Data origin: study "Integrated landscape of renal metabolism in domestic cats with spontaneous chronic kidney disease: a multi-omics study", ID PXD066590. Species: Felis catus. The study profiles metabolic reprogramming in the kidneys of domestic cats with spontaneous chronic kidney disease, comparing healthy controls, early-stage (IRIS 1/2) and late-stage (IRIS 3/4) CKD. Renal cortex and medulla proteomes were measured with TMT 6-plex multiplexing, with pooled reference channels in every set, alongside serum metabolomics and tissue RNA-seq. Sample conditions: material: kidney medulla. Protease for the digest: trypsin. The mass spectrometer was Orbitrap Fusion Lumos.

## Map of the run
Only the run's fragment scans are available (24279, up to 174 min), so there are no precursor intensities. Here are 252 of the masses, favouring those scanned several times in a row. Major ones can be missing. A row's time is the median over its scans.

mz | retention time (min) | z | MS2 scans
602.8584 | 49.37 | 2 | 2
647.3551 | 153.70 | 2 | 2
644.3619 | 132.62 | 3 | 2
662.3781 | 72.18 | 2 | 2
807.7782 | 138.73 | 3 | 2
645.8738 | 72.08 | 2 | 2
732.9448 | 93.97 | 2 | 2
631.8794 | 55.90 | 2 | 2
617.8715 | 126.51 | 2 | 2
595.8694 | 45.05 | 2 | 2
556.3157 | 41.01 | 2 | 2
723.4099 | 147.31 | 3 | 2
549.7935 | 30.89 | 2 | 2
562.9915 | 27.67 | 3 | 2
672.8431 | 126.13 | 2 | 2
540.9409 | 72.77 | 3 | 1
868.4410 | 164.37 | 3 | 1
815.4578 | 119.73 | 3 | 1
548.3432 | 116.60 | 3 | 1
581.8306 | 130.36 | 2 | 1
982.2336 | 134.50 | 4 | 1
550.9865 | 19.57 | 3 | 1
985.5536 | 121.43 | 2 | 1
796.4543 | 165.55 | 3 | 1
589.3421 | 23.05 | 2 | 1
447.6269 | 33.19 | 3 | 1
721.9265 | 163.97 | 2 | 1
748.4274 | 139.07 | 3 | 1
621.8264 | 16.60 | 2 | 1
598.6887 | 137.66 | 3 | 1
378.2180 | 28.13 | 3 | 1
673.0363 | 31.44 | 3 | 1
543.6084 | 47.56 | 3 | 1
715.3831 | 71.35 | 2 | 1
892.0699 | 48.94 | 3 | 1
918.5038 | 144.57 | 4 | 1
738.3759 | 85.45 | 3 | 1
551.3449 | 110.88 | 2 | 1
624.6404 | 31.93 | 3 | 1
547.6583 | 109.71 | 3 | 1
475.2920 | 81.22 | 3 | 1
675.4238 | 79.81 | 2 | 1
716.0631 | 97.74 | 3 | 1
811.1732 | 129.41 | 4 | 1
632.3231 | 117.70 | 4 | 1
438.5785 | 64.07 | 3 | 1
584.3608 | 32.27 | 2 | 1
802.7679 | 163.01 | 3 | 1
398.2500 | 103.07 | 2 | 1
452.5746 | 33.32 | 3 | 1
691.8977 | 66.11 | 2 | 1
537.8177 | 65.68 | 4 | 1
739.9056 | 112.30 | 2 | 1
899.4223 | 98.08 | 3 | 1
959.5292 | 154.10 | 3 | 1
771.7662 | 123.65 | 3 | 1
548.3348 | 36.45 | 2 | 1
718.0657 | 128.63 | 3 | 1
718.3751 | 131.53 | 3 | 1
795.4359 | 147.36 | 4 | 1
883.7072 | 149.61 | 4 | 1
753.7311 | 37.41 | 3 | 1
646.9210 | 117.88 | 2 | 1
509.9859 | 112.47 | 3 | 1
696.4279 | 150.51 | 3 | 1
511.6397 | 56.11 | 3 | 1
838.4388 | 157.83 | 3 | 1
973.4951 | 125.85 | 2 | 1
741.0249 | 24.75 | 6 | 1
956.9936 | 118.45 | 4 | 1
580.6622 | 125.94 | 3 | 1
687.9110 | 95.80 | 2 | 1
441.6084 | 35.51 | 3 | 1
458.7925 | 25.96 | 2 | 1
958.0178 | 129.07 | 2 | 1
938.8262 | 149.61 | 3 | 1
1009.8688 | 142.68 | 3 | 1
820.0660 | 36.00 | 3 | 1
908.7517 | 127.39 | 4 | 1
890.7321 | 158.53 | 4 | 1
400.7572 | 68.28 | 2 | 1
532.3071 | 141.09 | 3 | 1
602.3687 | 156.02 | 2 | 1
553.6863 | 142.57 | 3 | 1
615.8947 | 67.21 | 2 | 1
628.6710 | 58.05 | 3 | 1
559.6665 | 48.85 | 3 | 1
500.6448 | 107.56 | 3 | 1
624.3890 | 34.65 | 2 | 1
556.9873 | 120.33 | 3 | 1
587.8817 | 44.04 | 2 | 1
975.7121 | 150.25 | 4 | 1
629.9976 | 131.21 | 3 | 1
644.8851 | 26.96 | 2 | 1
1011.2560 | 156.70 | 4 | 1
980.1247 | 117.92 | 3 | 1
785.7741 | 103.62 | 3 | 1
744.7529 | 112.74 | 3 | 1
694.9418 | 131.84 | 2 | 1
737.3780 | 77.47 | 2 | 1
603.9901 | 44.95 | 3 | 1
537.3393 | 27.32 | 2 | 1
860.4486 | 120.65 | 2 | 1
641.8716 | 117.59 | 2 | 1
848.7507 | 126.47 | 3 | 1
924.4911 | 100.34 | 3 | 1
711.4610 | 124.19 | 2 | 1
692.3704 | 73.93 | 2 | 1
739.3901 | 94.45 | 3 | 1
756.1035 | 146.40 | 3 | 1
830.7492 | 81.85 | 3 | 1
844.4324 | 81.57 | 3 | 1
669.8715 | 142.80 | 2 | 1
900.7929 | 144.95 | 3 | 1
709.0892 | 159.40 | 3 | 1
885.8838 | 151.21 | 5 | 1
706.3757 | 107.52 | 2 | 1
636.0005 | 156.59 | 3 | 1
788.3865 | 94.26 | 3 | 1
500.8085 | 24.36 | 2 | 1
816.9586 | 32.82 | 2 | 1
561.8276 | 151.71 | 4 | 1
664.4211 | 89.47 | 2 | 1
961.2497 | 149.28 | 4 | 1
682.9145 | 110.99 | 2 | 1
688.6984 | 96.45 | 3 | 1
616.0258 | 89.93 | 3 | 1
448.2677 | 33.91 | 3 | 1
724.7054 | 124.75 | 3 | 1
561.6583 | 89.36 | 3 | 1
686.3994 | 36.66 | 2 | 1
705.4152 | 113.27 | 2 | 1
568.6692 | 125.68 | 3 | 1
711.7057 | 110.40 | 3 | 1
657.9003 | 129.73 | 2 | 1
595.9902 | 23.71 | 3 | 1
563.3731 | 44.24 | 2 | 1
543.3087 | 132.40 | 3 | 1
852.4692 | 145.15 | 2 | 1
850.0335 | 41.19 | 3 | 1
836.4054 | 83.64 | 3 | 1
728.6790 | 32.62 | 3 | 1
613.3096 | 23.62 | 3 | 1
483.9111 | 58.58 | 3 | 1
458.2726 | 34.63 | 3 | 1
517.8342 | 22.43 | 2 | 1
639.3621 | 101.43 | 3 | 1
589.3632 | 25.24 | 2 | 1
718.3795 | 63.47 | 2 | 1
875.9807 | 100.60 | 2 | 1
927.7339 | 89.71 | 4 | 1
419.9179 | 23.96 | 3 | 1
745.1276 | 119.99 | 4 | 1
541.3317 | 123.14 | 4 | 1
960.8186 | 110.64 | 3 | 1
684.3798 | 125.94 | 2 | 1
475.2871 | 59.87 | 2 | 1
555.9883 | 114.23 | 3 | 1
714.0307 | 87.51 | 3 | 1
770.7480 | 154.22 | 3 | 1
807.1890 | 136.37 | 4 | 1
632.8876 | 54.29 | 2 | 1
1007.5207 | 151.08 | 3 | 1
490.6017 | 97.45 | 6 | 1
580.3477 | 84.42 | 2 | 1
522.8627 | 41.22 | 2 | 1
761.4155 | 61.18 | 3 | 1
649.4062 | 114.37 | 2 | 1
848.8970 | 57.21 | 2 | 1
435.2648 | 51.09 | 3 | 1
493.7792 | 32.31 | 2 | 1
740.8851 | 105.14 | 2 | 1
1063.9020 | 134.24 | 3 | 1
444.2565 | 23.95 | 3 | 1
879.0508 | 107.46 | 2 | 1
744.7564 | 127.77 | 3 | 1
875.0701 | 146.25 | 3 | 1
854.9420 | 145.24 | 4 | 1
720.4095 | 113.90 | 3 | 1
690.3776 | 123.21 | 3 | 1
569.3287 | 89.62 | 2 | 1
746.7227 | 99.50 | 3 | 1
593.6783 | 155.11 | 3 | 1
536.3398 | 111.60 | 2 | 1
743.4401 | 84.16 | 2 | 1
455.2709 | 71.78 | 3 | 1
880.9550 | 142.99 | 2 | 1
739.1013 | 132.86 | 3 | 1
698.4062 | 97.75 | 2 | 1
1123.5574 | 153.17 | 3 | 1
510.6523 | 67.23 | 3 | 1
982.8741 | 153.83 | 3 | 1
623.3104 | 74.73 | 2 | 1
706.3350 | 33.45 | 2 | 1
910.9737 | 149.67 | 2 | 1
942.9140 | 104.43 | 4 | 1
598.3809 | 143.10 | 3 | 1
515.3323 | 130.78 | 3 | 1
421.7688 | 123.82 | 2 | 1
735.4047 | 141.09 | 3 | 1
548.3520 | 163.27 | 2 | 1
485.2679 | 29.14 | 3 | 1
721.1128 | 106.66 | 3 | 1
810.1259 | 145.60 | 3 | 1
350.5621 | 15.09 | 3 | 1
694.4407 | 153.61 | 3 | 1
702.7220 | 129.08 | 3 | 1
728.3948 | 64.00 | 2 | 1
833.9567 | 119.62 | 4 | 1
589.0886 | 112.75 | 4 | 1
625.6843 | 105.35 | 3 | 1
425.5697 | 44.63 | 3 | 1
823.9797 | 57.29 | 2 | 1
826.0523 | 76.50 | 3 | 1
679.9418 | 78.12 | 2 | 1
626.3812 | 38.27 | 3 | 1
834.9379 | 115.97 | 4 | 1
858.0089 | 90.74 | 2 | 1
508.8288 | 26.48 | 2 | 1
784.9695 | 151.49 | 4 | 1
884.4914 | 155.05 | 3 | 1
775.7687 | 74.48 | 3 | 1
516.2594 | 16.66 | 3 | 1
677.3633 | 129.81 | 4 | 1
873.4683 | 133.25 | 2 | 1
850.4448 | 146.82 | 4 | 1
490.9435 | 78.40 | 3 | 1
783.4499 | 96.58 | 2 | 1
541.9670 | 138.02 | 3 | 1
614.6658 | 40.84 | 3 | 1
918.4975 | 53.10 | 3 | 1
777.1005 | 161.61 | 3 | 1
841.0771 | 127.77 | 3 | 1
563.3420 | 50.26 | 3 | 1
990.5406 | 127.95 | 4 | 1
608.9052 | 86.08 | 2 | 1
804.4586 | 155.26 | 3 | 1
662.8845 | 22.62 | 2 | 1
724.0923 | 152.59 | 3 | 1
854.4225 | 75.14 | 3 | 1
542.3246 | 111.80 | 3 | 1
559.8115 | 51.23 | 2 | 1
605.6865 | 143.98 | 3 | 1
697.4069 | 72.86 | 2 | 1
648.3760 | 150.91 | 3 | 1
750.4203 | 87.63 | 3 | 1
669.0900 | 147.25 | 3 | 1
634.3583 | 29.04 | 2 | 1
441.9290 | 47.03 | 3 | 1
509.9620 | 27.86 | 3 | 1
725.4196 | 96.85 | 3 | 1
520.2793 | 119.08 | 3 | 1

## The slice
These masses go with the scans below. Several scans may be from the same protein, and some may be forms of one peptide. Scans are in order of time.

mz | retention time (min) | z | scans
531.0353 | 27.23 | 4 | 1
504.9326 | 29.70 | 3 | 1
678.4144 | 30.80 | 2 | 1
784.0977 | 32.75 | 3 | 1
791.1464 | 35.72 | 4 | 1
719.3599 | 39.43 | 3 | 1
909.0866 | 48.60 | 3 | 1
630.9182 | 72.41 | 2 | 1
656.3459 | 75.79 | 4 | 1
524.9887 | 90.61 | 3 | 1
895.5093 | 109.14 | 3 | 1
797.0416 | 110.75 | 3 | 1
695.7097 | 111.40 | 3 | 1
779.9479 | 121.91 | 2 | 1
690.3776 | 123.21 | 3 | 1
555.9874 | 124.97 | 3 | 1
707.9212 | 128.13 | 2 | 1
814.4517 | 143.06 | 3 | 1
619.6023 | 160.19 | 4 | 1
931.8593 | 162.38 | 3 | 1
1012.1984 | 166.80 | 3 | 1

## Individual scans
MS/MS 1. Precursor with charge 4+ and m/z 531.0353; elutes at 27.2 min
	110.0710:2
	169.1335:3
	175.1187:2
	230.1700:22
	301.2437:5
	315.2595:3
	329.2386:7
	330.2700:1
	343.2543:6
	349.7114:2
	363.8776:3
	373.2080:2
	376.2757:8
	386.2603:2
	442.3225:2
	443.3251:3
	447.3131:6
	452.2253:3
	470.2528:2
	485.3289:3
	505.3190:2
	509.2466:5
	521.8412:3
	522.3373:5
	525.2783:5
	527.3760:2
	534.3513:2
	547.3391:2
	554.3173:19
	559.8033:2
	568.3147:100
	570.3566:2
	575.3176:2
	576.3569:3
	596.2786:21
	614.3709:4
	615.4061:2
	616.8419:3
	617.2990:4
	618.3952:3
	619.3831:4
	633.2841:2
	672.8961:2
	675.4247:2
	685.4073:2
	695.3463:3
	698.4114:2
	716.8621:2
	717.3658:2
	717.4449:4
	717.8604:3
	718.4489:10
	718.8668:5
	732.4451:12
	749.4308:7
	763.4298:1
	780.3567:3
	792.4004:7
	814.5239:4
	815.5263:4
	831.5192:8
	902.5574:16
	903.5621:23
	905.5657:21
Explained peaks:
175.12	y1
452.23	y4
470.25	b8²⁺
509.25	y5
559.80	b10-NH3²⁺
568.31	b10²⁺
596.28	y6
616.84	b11²⁺
695.35	y7
763.43	b14²⁺
792.40	y8
Candidate peptides:
1. REEAPSLRPVPPPVSGGGYR (confidence 90%)
From: Fibrinogen beta chain (FGB, A0ABI7Z0Z5)

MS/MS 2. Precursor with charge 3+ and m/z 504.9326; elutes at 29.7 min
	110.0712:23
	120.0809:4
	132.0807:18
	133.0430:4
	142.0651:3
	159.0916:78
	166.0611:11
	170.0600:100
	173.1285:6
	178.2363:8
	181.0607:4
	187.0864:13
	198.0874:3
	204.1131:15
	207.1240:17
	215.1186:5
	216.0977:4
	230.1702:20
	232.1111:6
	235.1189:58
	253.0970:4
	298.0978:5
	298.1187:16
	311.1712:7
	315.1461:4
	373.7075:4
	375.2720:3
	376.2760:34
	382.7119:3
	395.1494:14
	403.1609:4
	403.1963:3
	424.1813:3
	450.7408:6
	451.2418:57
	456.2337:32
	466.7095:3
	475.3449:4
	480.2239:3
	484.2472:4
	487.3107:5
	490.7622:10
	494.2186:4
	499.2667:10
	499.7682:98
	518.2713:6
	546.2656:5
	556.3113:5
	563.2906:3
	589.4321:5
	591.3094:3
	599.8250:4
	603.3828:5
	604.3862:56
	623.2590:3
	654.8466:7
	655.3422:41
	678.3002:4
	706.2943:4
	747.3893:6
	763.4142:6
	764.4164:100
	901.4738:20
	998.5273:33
Explained peaks: none
Candidate peptides: not identified

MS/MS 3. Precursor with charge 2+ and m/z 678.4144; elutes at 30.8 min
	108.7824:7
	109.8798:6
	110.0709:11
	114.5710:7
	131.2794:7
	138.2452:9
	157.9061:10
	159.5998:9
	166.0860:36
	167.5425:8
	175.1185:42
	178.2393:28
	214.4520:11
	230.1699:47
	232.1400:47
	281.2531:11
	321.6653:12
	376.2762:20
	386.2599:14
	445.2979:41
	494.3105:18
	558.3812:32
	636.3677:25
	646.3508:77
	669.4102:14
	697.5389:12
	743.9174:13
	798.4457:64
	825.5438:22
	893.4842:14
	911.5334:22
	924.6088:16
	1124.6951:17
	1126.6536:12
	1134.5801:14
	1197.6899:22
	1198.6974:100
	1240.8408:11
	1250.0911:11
Explained peaks:
175.12	y1
230.17	tag ion
232.14	y2
445.30	b2
558.38	b3
669.41	parent-H2O²⁺
798.45	y8
825.54	b6
911.53	y9
924.61	b7
1124.70	b9
Candidate peptides:
1. SK(+229.16)LPGIVAEGR (confidence 99%)
From: Serpin family C member 1 (SERPINC1, A0ABI7WBH0)

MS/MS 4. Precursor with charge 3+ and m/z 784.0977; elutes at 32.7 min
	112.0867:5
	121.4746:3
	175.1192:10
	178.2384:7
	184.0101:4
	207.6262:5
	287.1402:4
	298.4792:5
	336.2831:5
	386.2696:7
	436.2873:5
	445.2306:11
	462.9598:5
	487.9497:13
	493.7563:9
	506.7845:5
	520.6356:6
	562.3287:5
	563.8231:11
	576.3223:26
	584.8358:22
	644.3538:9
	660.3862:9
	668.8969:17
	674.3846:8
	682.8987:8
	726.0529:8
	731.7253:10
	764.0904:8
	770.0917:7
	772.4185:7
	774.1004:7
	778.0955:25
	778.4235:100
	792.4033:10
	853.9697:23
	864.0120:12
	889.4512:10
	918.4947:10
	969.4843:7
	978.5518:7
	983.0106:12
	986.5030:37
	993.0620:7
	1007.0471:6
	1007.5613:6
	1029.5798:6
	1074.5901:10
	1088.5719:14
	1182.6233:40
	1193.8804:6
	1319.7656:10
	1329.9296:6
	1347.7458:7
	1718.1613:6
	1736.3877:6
Relative to scan 1, the neutral mass is about 229.16 Da heavier. The peaks in common include scan 1's y1 and y8. Moved by the same mass, divided by the ion's charge: scan 1's b8²⁺ to 584.84, b10²⁺ to 682.90.
Explained peaks:
112.09	immonium R-NH3
175.12	y1
386.27	b1
445.23	y9²⁺
493.76	y10²⁺
506.78	b7²⁺
576.32	b8-NH3²⁺
584.84	b8²⁺
644.35	b3
674.38	b10-NH3²⁺
682.90	b10²⁺
778.10	parent-H2O³⁺
778.42	parent-NH3³⁺
792.40	y8
853.97	y17²⁺
889.45	y9
918.49	y18²⁺
969.48	y10-NH3
978.55	b17²⁺
983.01	y19²⁺
986.50	y10
1007.05	b18²⁺
1182.62	y12
1347.75	b10-NH3
Candidate peptides:
1. (+229.16)-REEAPSLRPVPPPVSGGGYR (confidence 99%)
From: Fibrinogen beta chain (FGB, A0ABI7Z0Z5)

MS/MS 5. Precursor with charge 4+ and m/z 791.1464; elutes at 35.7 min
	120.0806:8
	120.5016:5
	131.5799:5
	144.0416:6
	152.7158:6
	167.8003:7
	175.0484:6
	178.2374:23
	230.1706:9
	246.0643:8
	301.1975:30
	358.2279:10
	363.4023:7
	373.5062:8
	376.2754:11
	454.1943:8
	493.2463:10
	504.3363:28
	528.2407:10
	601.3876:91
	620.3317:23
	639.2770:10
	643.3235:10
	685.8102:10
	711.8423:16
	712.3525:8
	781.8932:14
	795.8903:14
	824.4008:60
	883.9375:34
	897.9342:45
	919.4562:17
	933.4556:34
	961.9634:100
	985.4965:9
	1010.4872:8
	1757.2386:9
Explained peaks:
120.08	immonium F
230.17	tag ion
301.20	y4²⁺
358.23	b2
376.28	y1
454.19	internal-PP(+15.99)GAD
493.25	b8²⁺
504.34	y3
601.39	y4
620.33	y11²⁺
643.32	b5
711.84	b13²⁺
795.89	b15²⁺
824.40	b16²⁺
897.93	b17²⁺
933.46	b18²⁺
961.96	b19²⁺
985.50	b8
1010.49	b20²⁺
Candidate peptides:
1. (+229.16)-GAP(+15.99)GDRGEP(+15.99)GPP(+15.99)GPAGFAGPP(+15.99)GADGQPGAK(+229.16) (confidence 35%)
From: Collagen type I alpha 1 chain (COL1A1, A0ABI7YWL3), if the peptide is right

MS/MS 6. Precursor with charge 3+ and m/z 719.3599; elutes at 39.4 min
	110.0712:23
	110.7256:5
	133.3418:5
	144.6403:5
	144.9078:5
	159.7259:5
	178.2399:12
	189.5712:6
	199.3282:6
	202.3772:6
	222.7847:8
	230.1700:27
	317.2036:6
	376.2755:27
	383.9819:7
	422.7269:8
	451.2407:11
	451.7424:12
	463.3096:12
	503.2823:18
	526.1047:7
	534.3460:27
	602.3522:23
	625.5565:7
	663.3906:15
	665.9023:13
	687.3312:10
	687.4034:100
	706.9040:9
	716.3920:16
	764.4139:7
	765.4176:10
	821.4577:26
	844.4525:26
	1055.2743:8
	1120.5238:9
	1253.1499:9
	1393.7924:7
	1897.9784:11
Explained peaks:
230.17	tag ion
317.20	b1
376.28	y1
463.31	y2
503.28	b2
534.35	y3
602.35	b3
663.39	y4
716.39	b4
821.46	y6
844.45	b5
1120.52	b7
Candidate peptides:
1. (+229.16)-SWVNQM(+15.99)ESQTGEASK(+229.16) (confidence 99%)
From: IQ motif containing GTPase activating protein 1 (IQGAP1, A0ABI7Y4J9)

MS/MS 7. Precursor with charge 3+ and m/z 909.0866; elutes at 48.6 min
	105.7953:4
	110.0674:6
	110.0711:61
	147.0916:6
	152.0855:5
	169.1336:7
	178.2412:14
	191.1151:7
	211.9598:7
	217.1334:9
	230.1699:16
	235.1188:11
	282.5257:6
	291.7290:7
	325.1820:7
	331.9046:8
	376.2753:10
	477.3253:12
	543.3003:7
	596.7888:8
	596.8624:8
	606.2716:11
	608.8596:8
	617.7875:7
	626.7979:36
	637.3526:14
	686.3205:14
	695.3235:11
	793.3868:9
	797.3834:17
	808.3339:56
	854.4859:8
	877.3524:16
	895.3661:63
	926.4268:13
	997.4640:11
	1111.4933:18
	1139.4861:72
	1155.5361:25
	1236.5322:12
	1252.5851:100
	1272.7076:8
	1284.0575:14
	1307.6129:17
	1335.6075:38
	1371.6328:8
Explained peaks: none
Candidate peptides: unidentified

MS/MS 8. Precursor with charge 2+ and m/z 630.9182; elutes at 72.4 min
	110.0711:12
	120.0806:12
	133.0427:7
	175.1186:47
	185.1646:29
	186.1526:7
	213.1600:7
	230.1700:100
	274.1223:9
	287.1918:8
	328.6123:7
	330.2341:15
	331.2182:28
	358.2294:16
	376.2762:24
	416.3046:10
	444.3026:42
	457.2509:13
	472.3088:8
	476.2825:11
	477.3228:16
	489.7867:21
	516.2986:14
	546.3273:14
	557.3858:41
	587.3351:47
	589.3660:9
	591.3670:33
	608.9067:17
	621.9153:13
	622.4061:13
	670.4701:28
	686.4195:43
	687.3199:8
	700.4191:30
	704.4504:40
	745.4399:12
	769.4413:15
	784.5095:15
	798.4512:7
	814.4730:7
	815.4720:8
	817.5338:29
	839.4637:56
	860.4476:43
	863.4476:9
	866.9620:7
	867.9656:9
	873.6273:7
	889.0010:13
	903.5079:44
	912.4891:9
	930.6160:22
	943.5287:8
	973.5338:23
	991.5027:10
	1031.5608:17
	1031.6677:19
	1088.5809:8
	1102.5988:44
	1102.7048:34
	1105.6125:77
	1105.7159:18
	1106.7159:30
Explained peaks:
230.17	tag ion
331.22	b1
376.28	y1
416.30	a2
444.30	b2
477.32	y2
557.39	b3
591.37	y3
621.92	parent-H2O²⁺
622.41	parent-NH3²⁺
670.47	b4
704.45	y4
784.51	b5
817.53	y5
930.62	y6
Candidate peptides:
1. (+229.16)-TILLNTK(+229.16) (confidence 99%)
From: IQ motif containing GTPase activating protein 1 (IQGAP1, A0ABI7Y4J9)

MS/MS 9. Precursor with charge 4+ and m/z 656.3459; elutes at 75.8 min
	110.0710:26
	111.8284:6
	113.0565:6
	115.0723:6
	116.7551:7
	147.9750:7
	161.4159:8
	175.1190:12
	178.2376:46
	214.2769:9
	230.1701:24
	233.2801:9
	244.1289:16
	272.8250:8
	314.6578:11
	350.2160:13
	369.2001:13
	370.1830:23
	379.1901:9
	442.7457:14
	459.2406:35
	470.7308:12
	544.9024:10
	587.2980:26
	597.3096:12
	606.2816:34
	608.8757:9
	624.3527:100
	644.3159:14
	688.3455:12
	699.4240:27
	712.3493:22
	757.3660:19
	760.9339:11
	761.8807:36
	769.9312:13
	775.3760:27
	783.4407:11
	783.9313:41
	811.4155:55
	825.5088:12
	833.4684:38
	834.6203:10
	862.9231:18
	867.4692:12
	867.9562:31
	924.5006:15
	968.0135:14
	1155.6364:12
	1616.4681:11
Explained peaks:
110.07	immonium H
175.12	y1
230.17	tag ion
459.24	b3
587.30	b4
606.28	y4
688.35	b5
712.35	y9²⁺
757.37	b6-H2O
761.88	y10²⁺
775.38	b6
811.42	y11²⁺
867.96	y12²⁺
924.50	y13²⁺
968.01	y14²⁺
Candidate peptides:
1. (+229.16)-GGDQTSLLVVDK(+229.16)ETDHMYR (confidence 99%)
From: PDZ domain-containing protein (PDZK1, A0ABI7ZKX1)

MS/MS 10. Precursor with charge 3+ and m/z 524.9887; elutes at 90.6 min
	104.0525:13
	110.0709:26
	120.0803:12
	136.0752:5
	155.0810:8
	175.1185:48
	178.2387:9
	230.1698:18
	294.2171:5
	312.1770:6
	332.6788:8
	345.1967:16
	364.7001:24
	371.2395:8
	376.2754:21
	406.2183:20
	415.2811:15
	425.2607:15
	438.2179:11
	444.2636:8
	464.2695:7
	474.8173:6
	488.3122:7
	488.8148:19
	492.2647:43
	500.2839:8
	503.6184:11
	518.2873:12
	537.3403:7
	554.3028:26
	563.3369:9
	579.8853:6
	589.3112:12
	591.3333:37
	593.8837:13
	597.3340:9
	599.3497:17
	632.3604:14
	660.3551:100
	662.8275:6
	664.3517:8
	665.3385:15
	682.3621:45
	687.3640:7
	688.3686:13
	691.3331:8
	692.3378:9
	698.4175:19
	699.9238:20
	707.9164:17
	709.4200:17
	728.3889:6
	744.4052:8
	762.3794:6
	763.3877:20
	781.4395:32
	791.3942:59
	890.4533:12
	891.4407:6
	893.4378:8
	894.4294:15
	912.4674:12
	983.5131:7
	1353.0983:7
Explained peaks:
120.08	immonium F
175.12	y1
230.17	tag ion
294.22	b1²⁺
415.28	b3²⁺
488.81	b4²⁺
500.28	y4
537.34	b5²⁺
593.88	b6²⁺
597.33	y5
699.92	b8²⁺
744.41	y6
Candidate peptides:
1. (+229.16)-K(+229.16)IEFPLPDR (confidence 99%)
From: AAA+ ATPase domain-containing protein (PSMC4, A0ABI8AID0)

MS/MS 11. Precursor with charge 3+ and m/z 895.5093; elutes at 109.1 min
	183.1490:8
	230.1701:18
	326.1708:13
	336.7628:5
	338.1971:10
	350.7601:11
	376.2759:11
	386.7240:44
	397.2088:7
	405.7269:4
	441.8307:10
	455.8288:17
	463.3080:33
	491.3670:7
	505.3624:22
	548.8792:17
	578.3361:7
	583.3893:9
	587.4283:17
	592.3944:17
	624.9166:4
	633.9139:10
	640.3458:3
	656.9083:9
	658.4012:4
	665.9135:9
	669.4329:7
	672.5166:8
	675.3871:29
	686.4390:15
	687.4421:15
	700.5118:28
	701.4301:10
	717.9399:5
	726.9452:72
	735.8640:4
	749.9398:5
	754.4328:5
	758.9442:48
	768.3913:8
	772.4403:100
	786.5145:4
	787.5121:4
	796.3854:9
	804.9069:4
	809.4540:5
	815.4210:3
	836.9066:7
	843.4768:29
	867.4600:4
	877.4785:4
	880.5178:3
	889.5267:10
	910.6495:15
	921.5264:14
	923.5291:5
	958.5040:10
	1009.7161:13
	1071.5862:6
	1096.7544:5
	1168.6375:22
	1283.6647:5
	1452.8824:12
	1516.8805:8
Explained peaks:
230.17	tag ion
326.17	internal-DPL
338.20	y4²⁺
350.76	b2²⁺
376.28	y1
386.72	y5²⁺
397.21	internal-ADPL
455.83	b4²⁺
463.31	y2
505.36	b5²⁺
548.88	b6²⁺
578.34	y3
583.39	b7-H2O²⁺
587.43	b1
592.39	b7²⁺
656.91	b8-H2O²⁺
665.91	b8²⁺
672.52	a2
675.39	y4
700.51	b2
701.43	b9²⁺
749.94	b10-H2O²⁺
754.43	y5-H2O
758.94	b10²⁺
772.44	y5
843.48	y6
910.65	b4
921.53	b13²⁺
958.50	y7
1009.72	b5
1071.59	y8
1096.75	b6
1168.64	y9
1283.66	y10
1452.88	b10-CH4SO
1516.88	b10
Candidate peptides:
1. (+229.16)-K(+229.16)IPIVSSM(+15.99)ADPLDAPPDSK(+229.16) (confidence 99%)
From: PDZ domain-containing protein (PDZK1, A0ABI7ZKX1)

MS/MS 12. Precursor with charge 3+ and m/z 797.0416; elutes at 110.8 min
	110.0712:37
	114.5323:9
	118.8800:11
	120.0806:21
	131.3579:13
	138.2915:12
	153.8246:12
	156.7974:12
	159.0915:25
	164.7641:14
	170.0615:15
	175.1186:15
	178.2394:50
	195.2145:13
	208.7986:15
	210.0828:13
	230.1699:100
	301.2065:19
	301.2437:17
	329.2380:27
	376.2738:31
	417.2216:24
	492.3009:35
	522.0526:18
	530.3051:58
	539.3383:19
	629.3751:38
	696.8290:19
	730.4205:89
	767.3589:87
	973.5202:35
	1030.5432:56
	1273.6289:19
Explained peaks:
159.09	immonium W
175.12	y1
230.17	tag ion
301.24	a1
329.24	b1
417.22	y3
492.30	b2
530.31	y4
629.38	y5
730.42	y6
767.36	b4
973.52	y8
1030.54	y9
1273.63	y11
Candidate peptides:
1. (+229.16)-VYC(+57.02)DM(+15.99)TTENGGWTVIQNR (confidence 99%)
From: Fibrinogen beta chain (FGB, A0ABI7Z0Z5)

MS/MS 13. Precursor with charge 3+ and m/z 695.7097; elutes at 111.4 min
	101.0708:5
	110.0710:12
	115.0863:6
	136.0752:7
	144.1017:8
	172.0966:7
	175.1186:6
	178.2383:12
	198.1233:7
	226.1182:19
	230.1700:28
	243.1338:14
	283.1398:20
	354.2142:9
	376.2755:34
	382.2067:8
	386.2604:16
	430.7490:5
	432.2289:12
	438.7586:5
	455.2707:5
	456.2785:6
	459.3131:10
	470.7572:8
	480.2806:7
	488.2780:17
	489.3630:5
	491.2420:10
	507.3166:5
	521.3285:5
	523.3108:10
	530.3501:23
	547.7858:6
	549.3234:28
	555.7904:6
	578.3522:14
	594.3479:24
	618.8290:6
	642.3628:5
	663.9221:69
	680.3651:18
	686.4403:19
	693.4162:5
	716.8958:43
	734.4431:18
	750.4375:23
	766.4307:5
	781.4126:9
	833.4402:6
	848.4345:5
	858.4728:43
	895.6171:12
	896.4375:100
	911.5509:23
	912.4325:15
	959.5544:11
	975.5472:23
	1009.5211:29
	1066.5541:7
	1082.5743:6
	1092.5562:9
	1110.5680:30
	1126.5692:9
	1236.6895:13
Explained peaks:
101.07	immonium Q
136.08	immonium Y
230.17	tag ion
283.14	internal-PQG
376.28	y1
382.21	internal-PQGV
386.26	b2
456.28	y7-CH4SO²⁺
459.31	y2-CH4SO
488.28	y7²⁺
521.33	a3
523.31	y2
530.35	y3-CH4SO
549.32	b3
594.35	y3
680.37	b4
686.44	y5-CH4SO
693.42	y4
750.44	y5
781.41	b5
896.44	b6
911.55	y7-CH4SO
975.55	y7
1009.52	b7
1082.57	a8
1092.56	b8-H2O
1110.57	b8
Candidate peptides:
1. (+229.16)-GVYMTDITPQGVAM(+15.99)K(+229.16) (confidence 99%)
From: PDZ domain-containing protein (PDZK1, A0ABI7ZKX1)

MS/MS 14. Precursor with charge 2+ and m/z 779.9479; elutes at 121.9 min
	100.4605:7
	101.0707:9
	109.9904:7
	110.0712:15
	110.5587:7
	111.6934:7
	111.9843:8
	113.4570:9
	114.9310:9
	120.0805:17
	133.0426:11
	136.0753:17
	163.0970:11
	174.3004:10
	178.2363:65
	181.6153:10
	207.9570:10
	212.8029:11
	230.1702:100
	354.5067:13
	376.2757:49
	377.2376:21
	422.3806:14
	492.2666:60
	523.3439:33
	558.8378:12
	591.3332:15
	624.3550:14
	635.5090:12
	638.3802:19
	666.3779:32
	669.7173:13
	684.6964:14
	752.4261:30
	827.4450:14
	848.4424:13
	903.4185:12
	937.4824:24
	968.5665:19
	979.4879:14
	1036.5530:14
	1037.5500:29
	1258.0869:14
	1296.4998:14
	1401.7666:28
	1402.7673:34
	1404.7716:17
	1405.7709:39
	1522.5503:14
Explained peaks:
120.08	immonium F
230.17	tag ion
376.28	y1
377.24	b1
492.27	b2
523.34	y2
591.33	b3
848.44	b6-H2O
937.48	b7
968.57	y7
1036.55	b8
Candidate peptides:
1. (+229.16)-FDVSSTAVFK(+229.16) (confidence 99%)
From: PH domain-containing protein (NIBAN2, A0ABI7ZUD5)

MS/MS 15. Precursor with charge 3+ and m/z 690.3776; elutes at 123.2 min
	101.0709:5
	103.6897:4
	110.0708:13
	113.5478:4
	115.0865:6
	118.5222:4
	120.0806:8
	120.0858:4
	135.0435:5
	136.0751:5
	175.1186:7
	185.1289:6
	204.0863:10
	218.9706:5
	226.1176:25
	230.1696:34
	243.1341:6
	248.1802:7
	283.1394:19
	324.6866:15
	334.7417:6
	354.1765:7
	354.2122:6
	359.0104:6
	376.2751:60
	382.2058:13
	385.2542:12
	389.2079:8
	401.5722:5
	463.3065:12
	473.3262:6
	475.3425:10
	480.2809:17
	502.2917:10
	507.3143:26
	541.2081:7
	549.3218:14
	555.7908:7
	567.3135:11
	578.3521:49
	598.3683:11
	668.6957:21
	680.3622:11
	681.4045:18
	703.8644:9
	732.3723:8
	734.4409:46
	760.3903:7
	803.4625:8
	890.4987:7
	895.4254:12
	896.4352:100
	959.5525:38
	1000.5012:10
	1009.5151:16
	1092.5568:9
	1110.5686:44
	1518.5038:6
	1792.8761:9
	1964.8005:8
Against scan 13, this peptide measures about 16.00 Da lighter. Recurring here: scan 13's b3, b4, b6, b7, b8 and y1. Moved by the same mass, divided by the ion's charge: that scan's y2 to 507.31, y3 to 578.35, y5 to 734.44, y7 to 959.55, y7²⁺ to 480.28.
Explained peaks:
101.07	immonium Q
136.08	immonium Y
226.12	internal-PQ
230.17	tag ion
283.14	internal-PQG
376.28	y1
382.21	internal-PQGV
480.28	y7²⁺
507.31	y2
549.32	b3
578.35	y3
680.36	b4
734.44	y5
896.44	b6
959.55	y7
1009.52	b7
1092.56	b8-H2O
1110.57	b8
Candidate peptides:
1. (+229.16)-GVYMTDITPQGVAMK(+229.16) (confidence 99%)
From: PDZ domain-containing protein (PDZK1, A0ABI7ZKX1)

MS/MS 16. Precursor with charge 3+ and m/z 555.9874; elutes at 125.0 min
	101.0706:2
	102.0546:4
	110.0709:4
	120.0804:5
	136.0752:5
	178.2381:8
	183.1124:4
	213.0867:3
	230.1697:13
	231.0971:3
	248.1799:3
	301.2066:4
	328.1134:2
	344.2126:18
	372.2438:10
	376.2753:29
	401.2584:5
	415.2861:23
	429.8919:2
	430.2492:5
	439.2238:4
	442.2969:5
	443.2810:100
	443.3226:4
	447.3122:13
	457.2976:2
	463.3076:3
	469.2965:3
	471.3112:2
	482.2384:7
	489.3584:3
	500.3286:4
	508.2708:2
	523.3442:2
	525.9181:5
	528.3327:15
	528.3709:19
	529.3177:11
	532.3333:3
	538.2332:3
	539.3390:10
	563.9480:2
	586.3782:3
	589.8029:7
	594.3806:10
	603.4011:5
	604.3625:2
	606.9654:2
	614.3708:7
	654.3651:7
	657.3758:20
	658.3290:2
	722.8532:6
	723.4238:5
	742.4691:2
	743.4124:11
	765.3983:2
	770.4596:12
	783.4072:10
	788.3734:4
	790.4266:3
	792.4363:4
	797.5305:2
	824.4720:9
Explained peaks:
101.07	immonium Q
102.05	immonium E
136.08	immonium Y
230.17	tag ion
376.28	y1
430.25	b2
529.32	b3
539.34	y2
654.37	y3
657.38	b4
742.47	a5
765.40	y4-H2O
770.46	b5
783.41	y4
Candidate peptides:
1. (+229.16)-EAVQLLEDYK(+229.16) (confidence 98%)
From: Sidoreflexin (SFXN5, A0ABI7XKP7)

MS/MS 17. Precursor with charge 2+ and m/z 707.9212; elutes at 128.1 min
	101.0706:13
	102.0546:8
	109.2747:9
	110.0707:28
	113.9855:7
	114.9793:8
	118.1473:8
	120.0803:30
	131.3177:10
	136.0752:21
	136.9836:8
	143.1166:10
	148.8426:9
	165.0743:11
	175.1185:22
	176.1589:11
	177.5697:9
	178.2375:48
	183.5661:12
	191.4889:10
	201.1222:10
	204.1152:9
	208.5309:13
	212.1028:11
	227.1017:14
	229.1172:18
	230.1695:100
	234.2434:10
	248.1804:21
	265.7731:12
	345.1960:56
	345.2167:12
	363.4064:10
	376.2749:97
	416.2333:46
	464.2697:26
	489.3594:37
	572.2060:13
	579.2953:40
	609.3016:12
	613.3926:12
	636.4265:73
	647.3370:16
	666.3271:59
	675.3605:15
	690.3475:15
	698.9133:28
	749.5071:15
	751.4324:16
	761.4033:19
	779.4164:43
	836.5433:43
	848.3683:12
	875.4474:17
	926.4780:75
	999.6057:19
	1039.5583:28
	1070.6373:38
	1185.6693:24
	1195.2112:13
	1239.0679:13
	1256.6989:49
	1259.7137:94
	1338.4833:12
Explained peaks:
120.08	immonium F
136.08	immonium Y
201.12	internal-SI
230.17	tag ion
345.20	b1
376.27	y1
416.23	b2
489.36	y2
579.30	b3
636.43	y3
666.33	b4
698.91	parent-H2O²⁺
749.51	y4
761.40	b5-H2O
779.42	b5
836.54	y5
926.48	b6
999.61	y6
1039.56	b7
1070.64	y7
Candidate peptides:
1. (+229.16)-DAYSIFLK(+229.16) (confidence 99%)
From: PROP1-like PPR domain-containing protein (LRPPRC, A0ABI7XU63)

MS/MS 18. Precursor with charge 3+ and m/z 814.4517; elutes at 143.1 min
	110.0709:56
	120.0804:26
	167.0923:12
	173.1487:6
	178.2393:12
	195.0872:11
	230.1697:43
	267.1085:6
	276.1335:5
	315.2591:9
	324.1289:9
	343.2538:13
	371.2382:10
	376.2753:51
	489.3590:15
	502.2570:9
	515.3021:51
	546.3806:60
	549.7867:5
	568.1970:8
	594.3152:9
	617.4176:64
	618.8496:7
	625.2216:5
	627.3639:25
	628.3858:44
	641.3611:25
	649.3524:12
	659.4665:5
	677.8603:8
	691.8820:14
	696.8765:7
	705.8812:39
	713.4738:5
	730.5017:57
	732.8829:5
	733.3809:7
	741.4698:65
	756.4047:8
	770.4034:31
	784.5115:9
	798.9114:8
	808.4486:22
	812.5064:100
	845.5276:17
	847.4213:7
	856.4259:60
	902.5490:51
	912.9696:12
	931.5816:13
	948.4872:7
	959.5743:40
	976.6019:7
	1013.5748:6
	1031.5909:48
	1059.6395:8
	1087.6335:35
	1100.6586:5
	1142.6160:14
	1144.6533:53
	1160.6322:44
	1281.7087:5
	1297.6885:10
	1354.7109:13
Explained peaks:
110.07	immonium H
120.08	immonium F
167.09	internal-GH-CO
195.09	internal-GH
230.17	tag ion
267.11	internal-HE
276.13	internal-FQ
315.26	a1
324.13	internal-GHE
343.25	b1
376.28	y1
489.36	y2
515.30	b3
546.38	y3
617.42	y4
628.39	b4
641.36	b10²⁺
649.35	y10²⁺
677.86	y11²⁺
696.88	b11-H2O²⁺
705.88	b11²⁺
713.47	y5-NH3
730.50	y5
732.88	y12-H2O²⁺
733.38	y12-NH3²⁺
741.47	b5
770.40	b12²⁺
784.51	a6
798.91	b13²⁺
808.45	parent-H2O³⁺
812.51	b6
845.53	y6
847.42	b14-H2O²⁺
856.43	b14²⁺
902.55	y7
912.97	b15²⁺
931.58	a7
948.49	b16²⁺
959.57	b7
1013.57	y8-H2O
1031.59	y8
1059.64	a8
1087.63	b8
1142.62	y9-H2O
1144.65	b9
1160.63	y9
1281.71	b10
1297.69	y10
1354.71	y11
Candidate peptides:
1. (+229.16)-IGDLLAFQGHEEGDLAGLK(+229.16) (confidence 99%)
From: Glycosyl hydrolase family 13 catalytic domain-containing protein (SLC3A2, A0ABI8A966)

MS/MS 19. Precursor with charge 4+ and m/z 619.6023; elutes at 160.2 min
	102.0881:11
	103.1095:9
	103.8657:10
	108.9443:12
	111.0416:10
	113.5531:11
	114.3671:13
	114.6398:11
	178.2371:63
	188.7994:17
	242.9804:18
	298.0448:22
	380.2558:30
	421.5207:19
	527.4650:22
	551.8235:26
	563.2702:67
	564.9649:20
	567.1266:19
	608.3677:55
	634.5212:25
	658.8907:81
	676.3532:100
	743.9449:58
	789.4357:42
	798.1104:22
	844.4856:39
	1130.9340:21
Explained peaks:
380.26	y4²⁺
551.82	y7²⁺
563.27	b3
608.37	y8²⁺
658.89	y9²⁺
676.35	b4
743.94	y11²⁺
789.44	b5
Candidate peptides:
1. (+229.16)-MSDILAEGITIVEDINK(+229.16)R (confidence 90%)
From: Syntaxin binding protein 2 (STXBP2, A0ABI8ABW8)

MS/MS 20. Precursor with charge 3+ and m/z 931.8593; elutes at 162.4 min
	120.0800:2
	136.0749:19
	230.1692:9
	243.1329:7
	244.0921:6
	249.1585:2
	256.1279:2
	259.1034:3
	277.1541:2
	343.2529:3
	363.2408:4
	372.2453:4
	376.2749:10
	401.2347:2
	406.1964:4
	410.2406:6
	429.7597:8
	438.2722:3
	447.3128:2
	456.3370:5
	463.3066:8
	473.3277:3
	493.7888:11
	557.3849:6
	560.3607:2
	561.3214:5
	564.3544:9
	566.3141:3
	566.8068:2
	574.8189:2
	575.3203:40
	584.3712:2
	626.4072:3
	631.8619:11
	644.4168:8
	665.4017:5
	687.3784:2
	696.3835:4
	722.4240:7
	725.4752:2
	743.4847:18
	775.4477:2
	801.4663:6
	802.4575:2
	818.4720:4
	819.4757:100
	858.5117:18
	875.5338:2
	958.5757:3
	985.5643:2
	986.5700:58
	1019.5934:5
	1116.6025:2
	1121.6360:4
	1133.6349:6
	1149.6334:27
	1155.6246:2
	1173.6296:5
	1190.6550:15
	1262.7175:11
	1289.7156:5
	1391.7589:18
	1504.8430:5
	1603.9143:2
Explained peaks:
136.07	immonium Y
230.17	tag ion
243.13	internal-LE
244.09	internal-DQ
249.16	internal-YL-CO
256.13	internal-PGT
259.10	internal-GNS
277.15	internal-YL
343.25	b1
376.27	y1
401.23	y6-H2O²⁺
406.20	internal-YLE
410.24	y6²⁺
456.34	b2
463.31	y2
557.38	b3
564.35	y3
626.41	b4-H2O
644.42	b4
665.40	y4
722.42	y5
725.48	b5-H2O
743.48	b5
801.47	y6-H2O
819.48	y6
858.51	b6
958.58	a7
986.57	b7
1019.59	y8
1116.60	y9-NH3
1121.64	a8
1133.63	y9
1149.63	b8
1173.63	y10-NH3
1190.66	y10
1262.72	b9
1289.72	y11
1391.76	b10
1504.84	b11
1603.91	b12
Candidate peptides:
1. (+229.16)-ILTSVDQYLELVGNSLPGTTSK(+229.16) (confidence 99%)
From: PH domain-containing protein (NIBAN2, A0ABI7ZUD5)

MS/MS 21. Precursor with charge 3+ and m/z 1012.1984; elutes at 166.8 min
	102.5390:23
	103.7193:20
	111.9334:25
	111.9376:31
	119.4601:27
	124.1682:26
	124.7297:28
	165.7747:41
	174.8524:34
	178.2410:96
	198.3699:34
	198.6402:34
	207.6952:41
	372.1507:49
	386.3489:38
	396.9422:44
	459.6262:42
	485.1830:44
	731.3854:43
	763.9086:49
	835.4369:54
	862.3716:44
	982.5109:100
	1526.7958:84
Explained peaks:
763.91	y14²⁺
835.44	b5
982.51	b6
1526.80	y14
Candidate peptides:
1. (+229.16)-MMFPVFLGEQVPPETLASTLAELER (confidence 60%)
From: glutathione transferase (A0ABI7ZEY2), if the peptide is right

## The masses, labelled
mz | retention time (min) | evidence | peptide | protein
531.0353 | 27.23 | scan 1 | REEAPSLRPVPPPVSGGGYR | FGB
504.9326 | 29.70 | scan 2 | not assigned | -
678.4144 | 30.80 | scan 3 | SK(+229.16)LPGIVAEGR | SERPINC1
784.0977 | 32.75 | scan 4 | (+229.16)-REEAPSLRPVPPPVSGGGYR | FGB
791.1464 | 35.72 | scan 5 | (+229.16)-GAP(+15.99)GDRGEP(+15.99)GPP(+15.99)GPAGFAGPP(+15.99)GADGQPGAK(+229.16) (only a guess) | COL1A1, if the peptide is right
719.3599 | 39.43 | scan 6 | (+229.16)-SWVNQM(+15.99)ESQTGEASK(+229.16) | IQGAP1
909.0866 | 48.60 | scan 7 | not assigned | -
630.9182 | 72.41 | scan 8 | (+229.16)-TILLNTK(+229.16) | IQGAP1
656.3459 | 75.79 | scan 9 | (+229.16)-GGDQTSLLVVDK(+229.16)ETDHMYR | PDZK1
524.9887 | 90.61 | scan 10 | (+229.16)-K(+229.16)IEFPLPDR | PSMC4
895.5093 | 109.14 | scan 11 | (+229.16)-K(+229.16)IPIVSSM(+15.99)ADPLDAPPDSK(+229.16) | PDZK1
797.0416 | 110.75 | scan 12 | (+229.16)-VYC(+57.02)DM(+15.99)TTENGGWTVIQNR | FGB
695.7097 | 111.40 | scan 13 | (+229.16)-GVYMTDITPQGVAM(+15.99)K(+229.16) | PDZK1
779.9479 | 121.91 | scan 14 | (+229.16)-FDVSSTAVFK(+229.16) | NIBAN2
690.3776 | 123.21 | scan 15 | (+229.16)-GVYMTDITPQGVAMK(+229.16) | PDZK1
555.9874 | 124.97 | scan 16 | (+229.16)-EAVQLLEDYK(+229.16) | SFXN5
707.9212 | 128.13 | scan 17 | (+229.16)-DAYSIFLK(+229.16) | LRPPRC
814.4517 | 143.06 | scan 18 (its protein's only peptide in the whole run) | (+229.16)-IGDLLAFQGHEEGDLAGLK(+229.16) | SLC3A2 (rests on one peptide)
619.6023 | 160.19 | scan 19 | (+229.16)-MSDILAEGITIVEDINK(+229.16)R | STXBP2
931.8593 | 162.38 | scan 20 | (+229.16)-ILTSVDQYLELVGNSLPGTTSK(+229.16) | NIBAN2
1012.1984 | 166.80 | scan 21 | (+229.16)-MMFPVFLGEQVPPETLASTLAELER (uncertain) | glutathione transferase (A0ABI7ZEY2), if the peptide is right

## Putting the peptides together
- Scans 1, 4 and 12: 2 peptides of Fibrinogen beta chain (FGB, A0ABI7Z0Z5). These scans cover residues 93-112 and 308-325 of its 531 residues.
- Scans 6 and 8: 2 peptides of IQ motif containing GTPase activating protein 1 (IQGAP1, A0ABI7Y4J9). These scans cover residues 1097-1111 and 1383-1389 of its 1657 residues.
- Scans 9, 11, 13 and 15: 3 peptides of PDZ domain-containing protein (PDZK1, A0ABI7ZKX1). These scans cover residues 232-246, 386-404 and 540-558 of its 592 residues.
- Scans 14 and 20: 2 peptides of PH domain-containing protein (NIBAN2, A0ABI7ZUD5). These scans cover residues 159-180 and 456-465 of its 780 residues.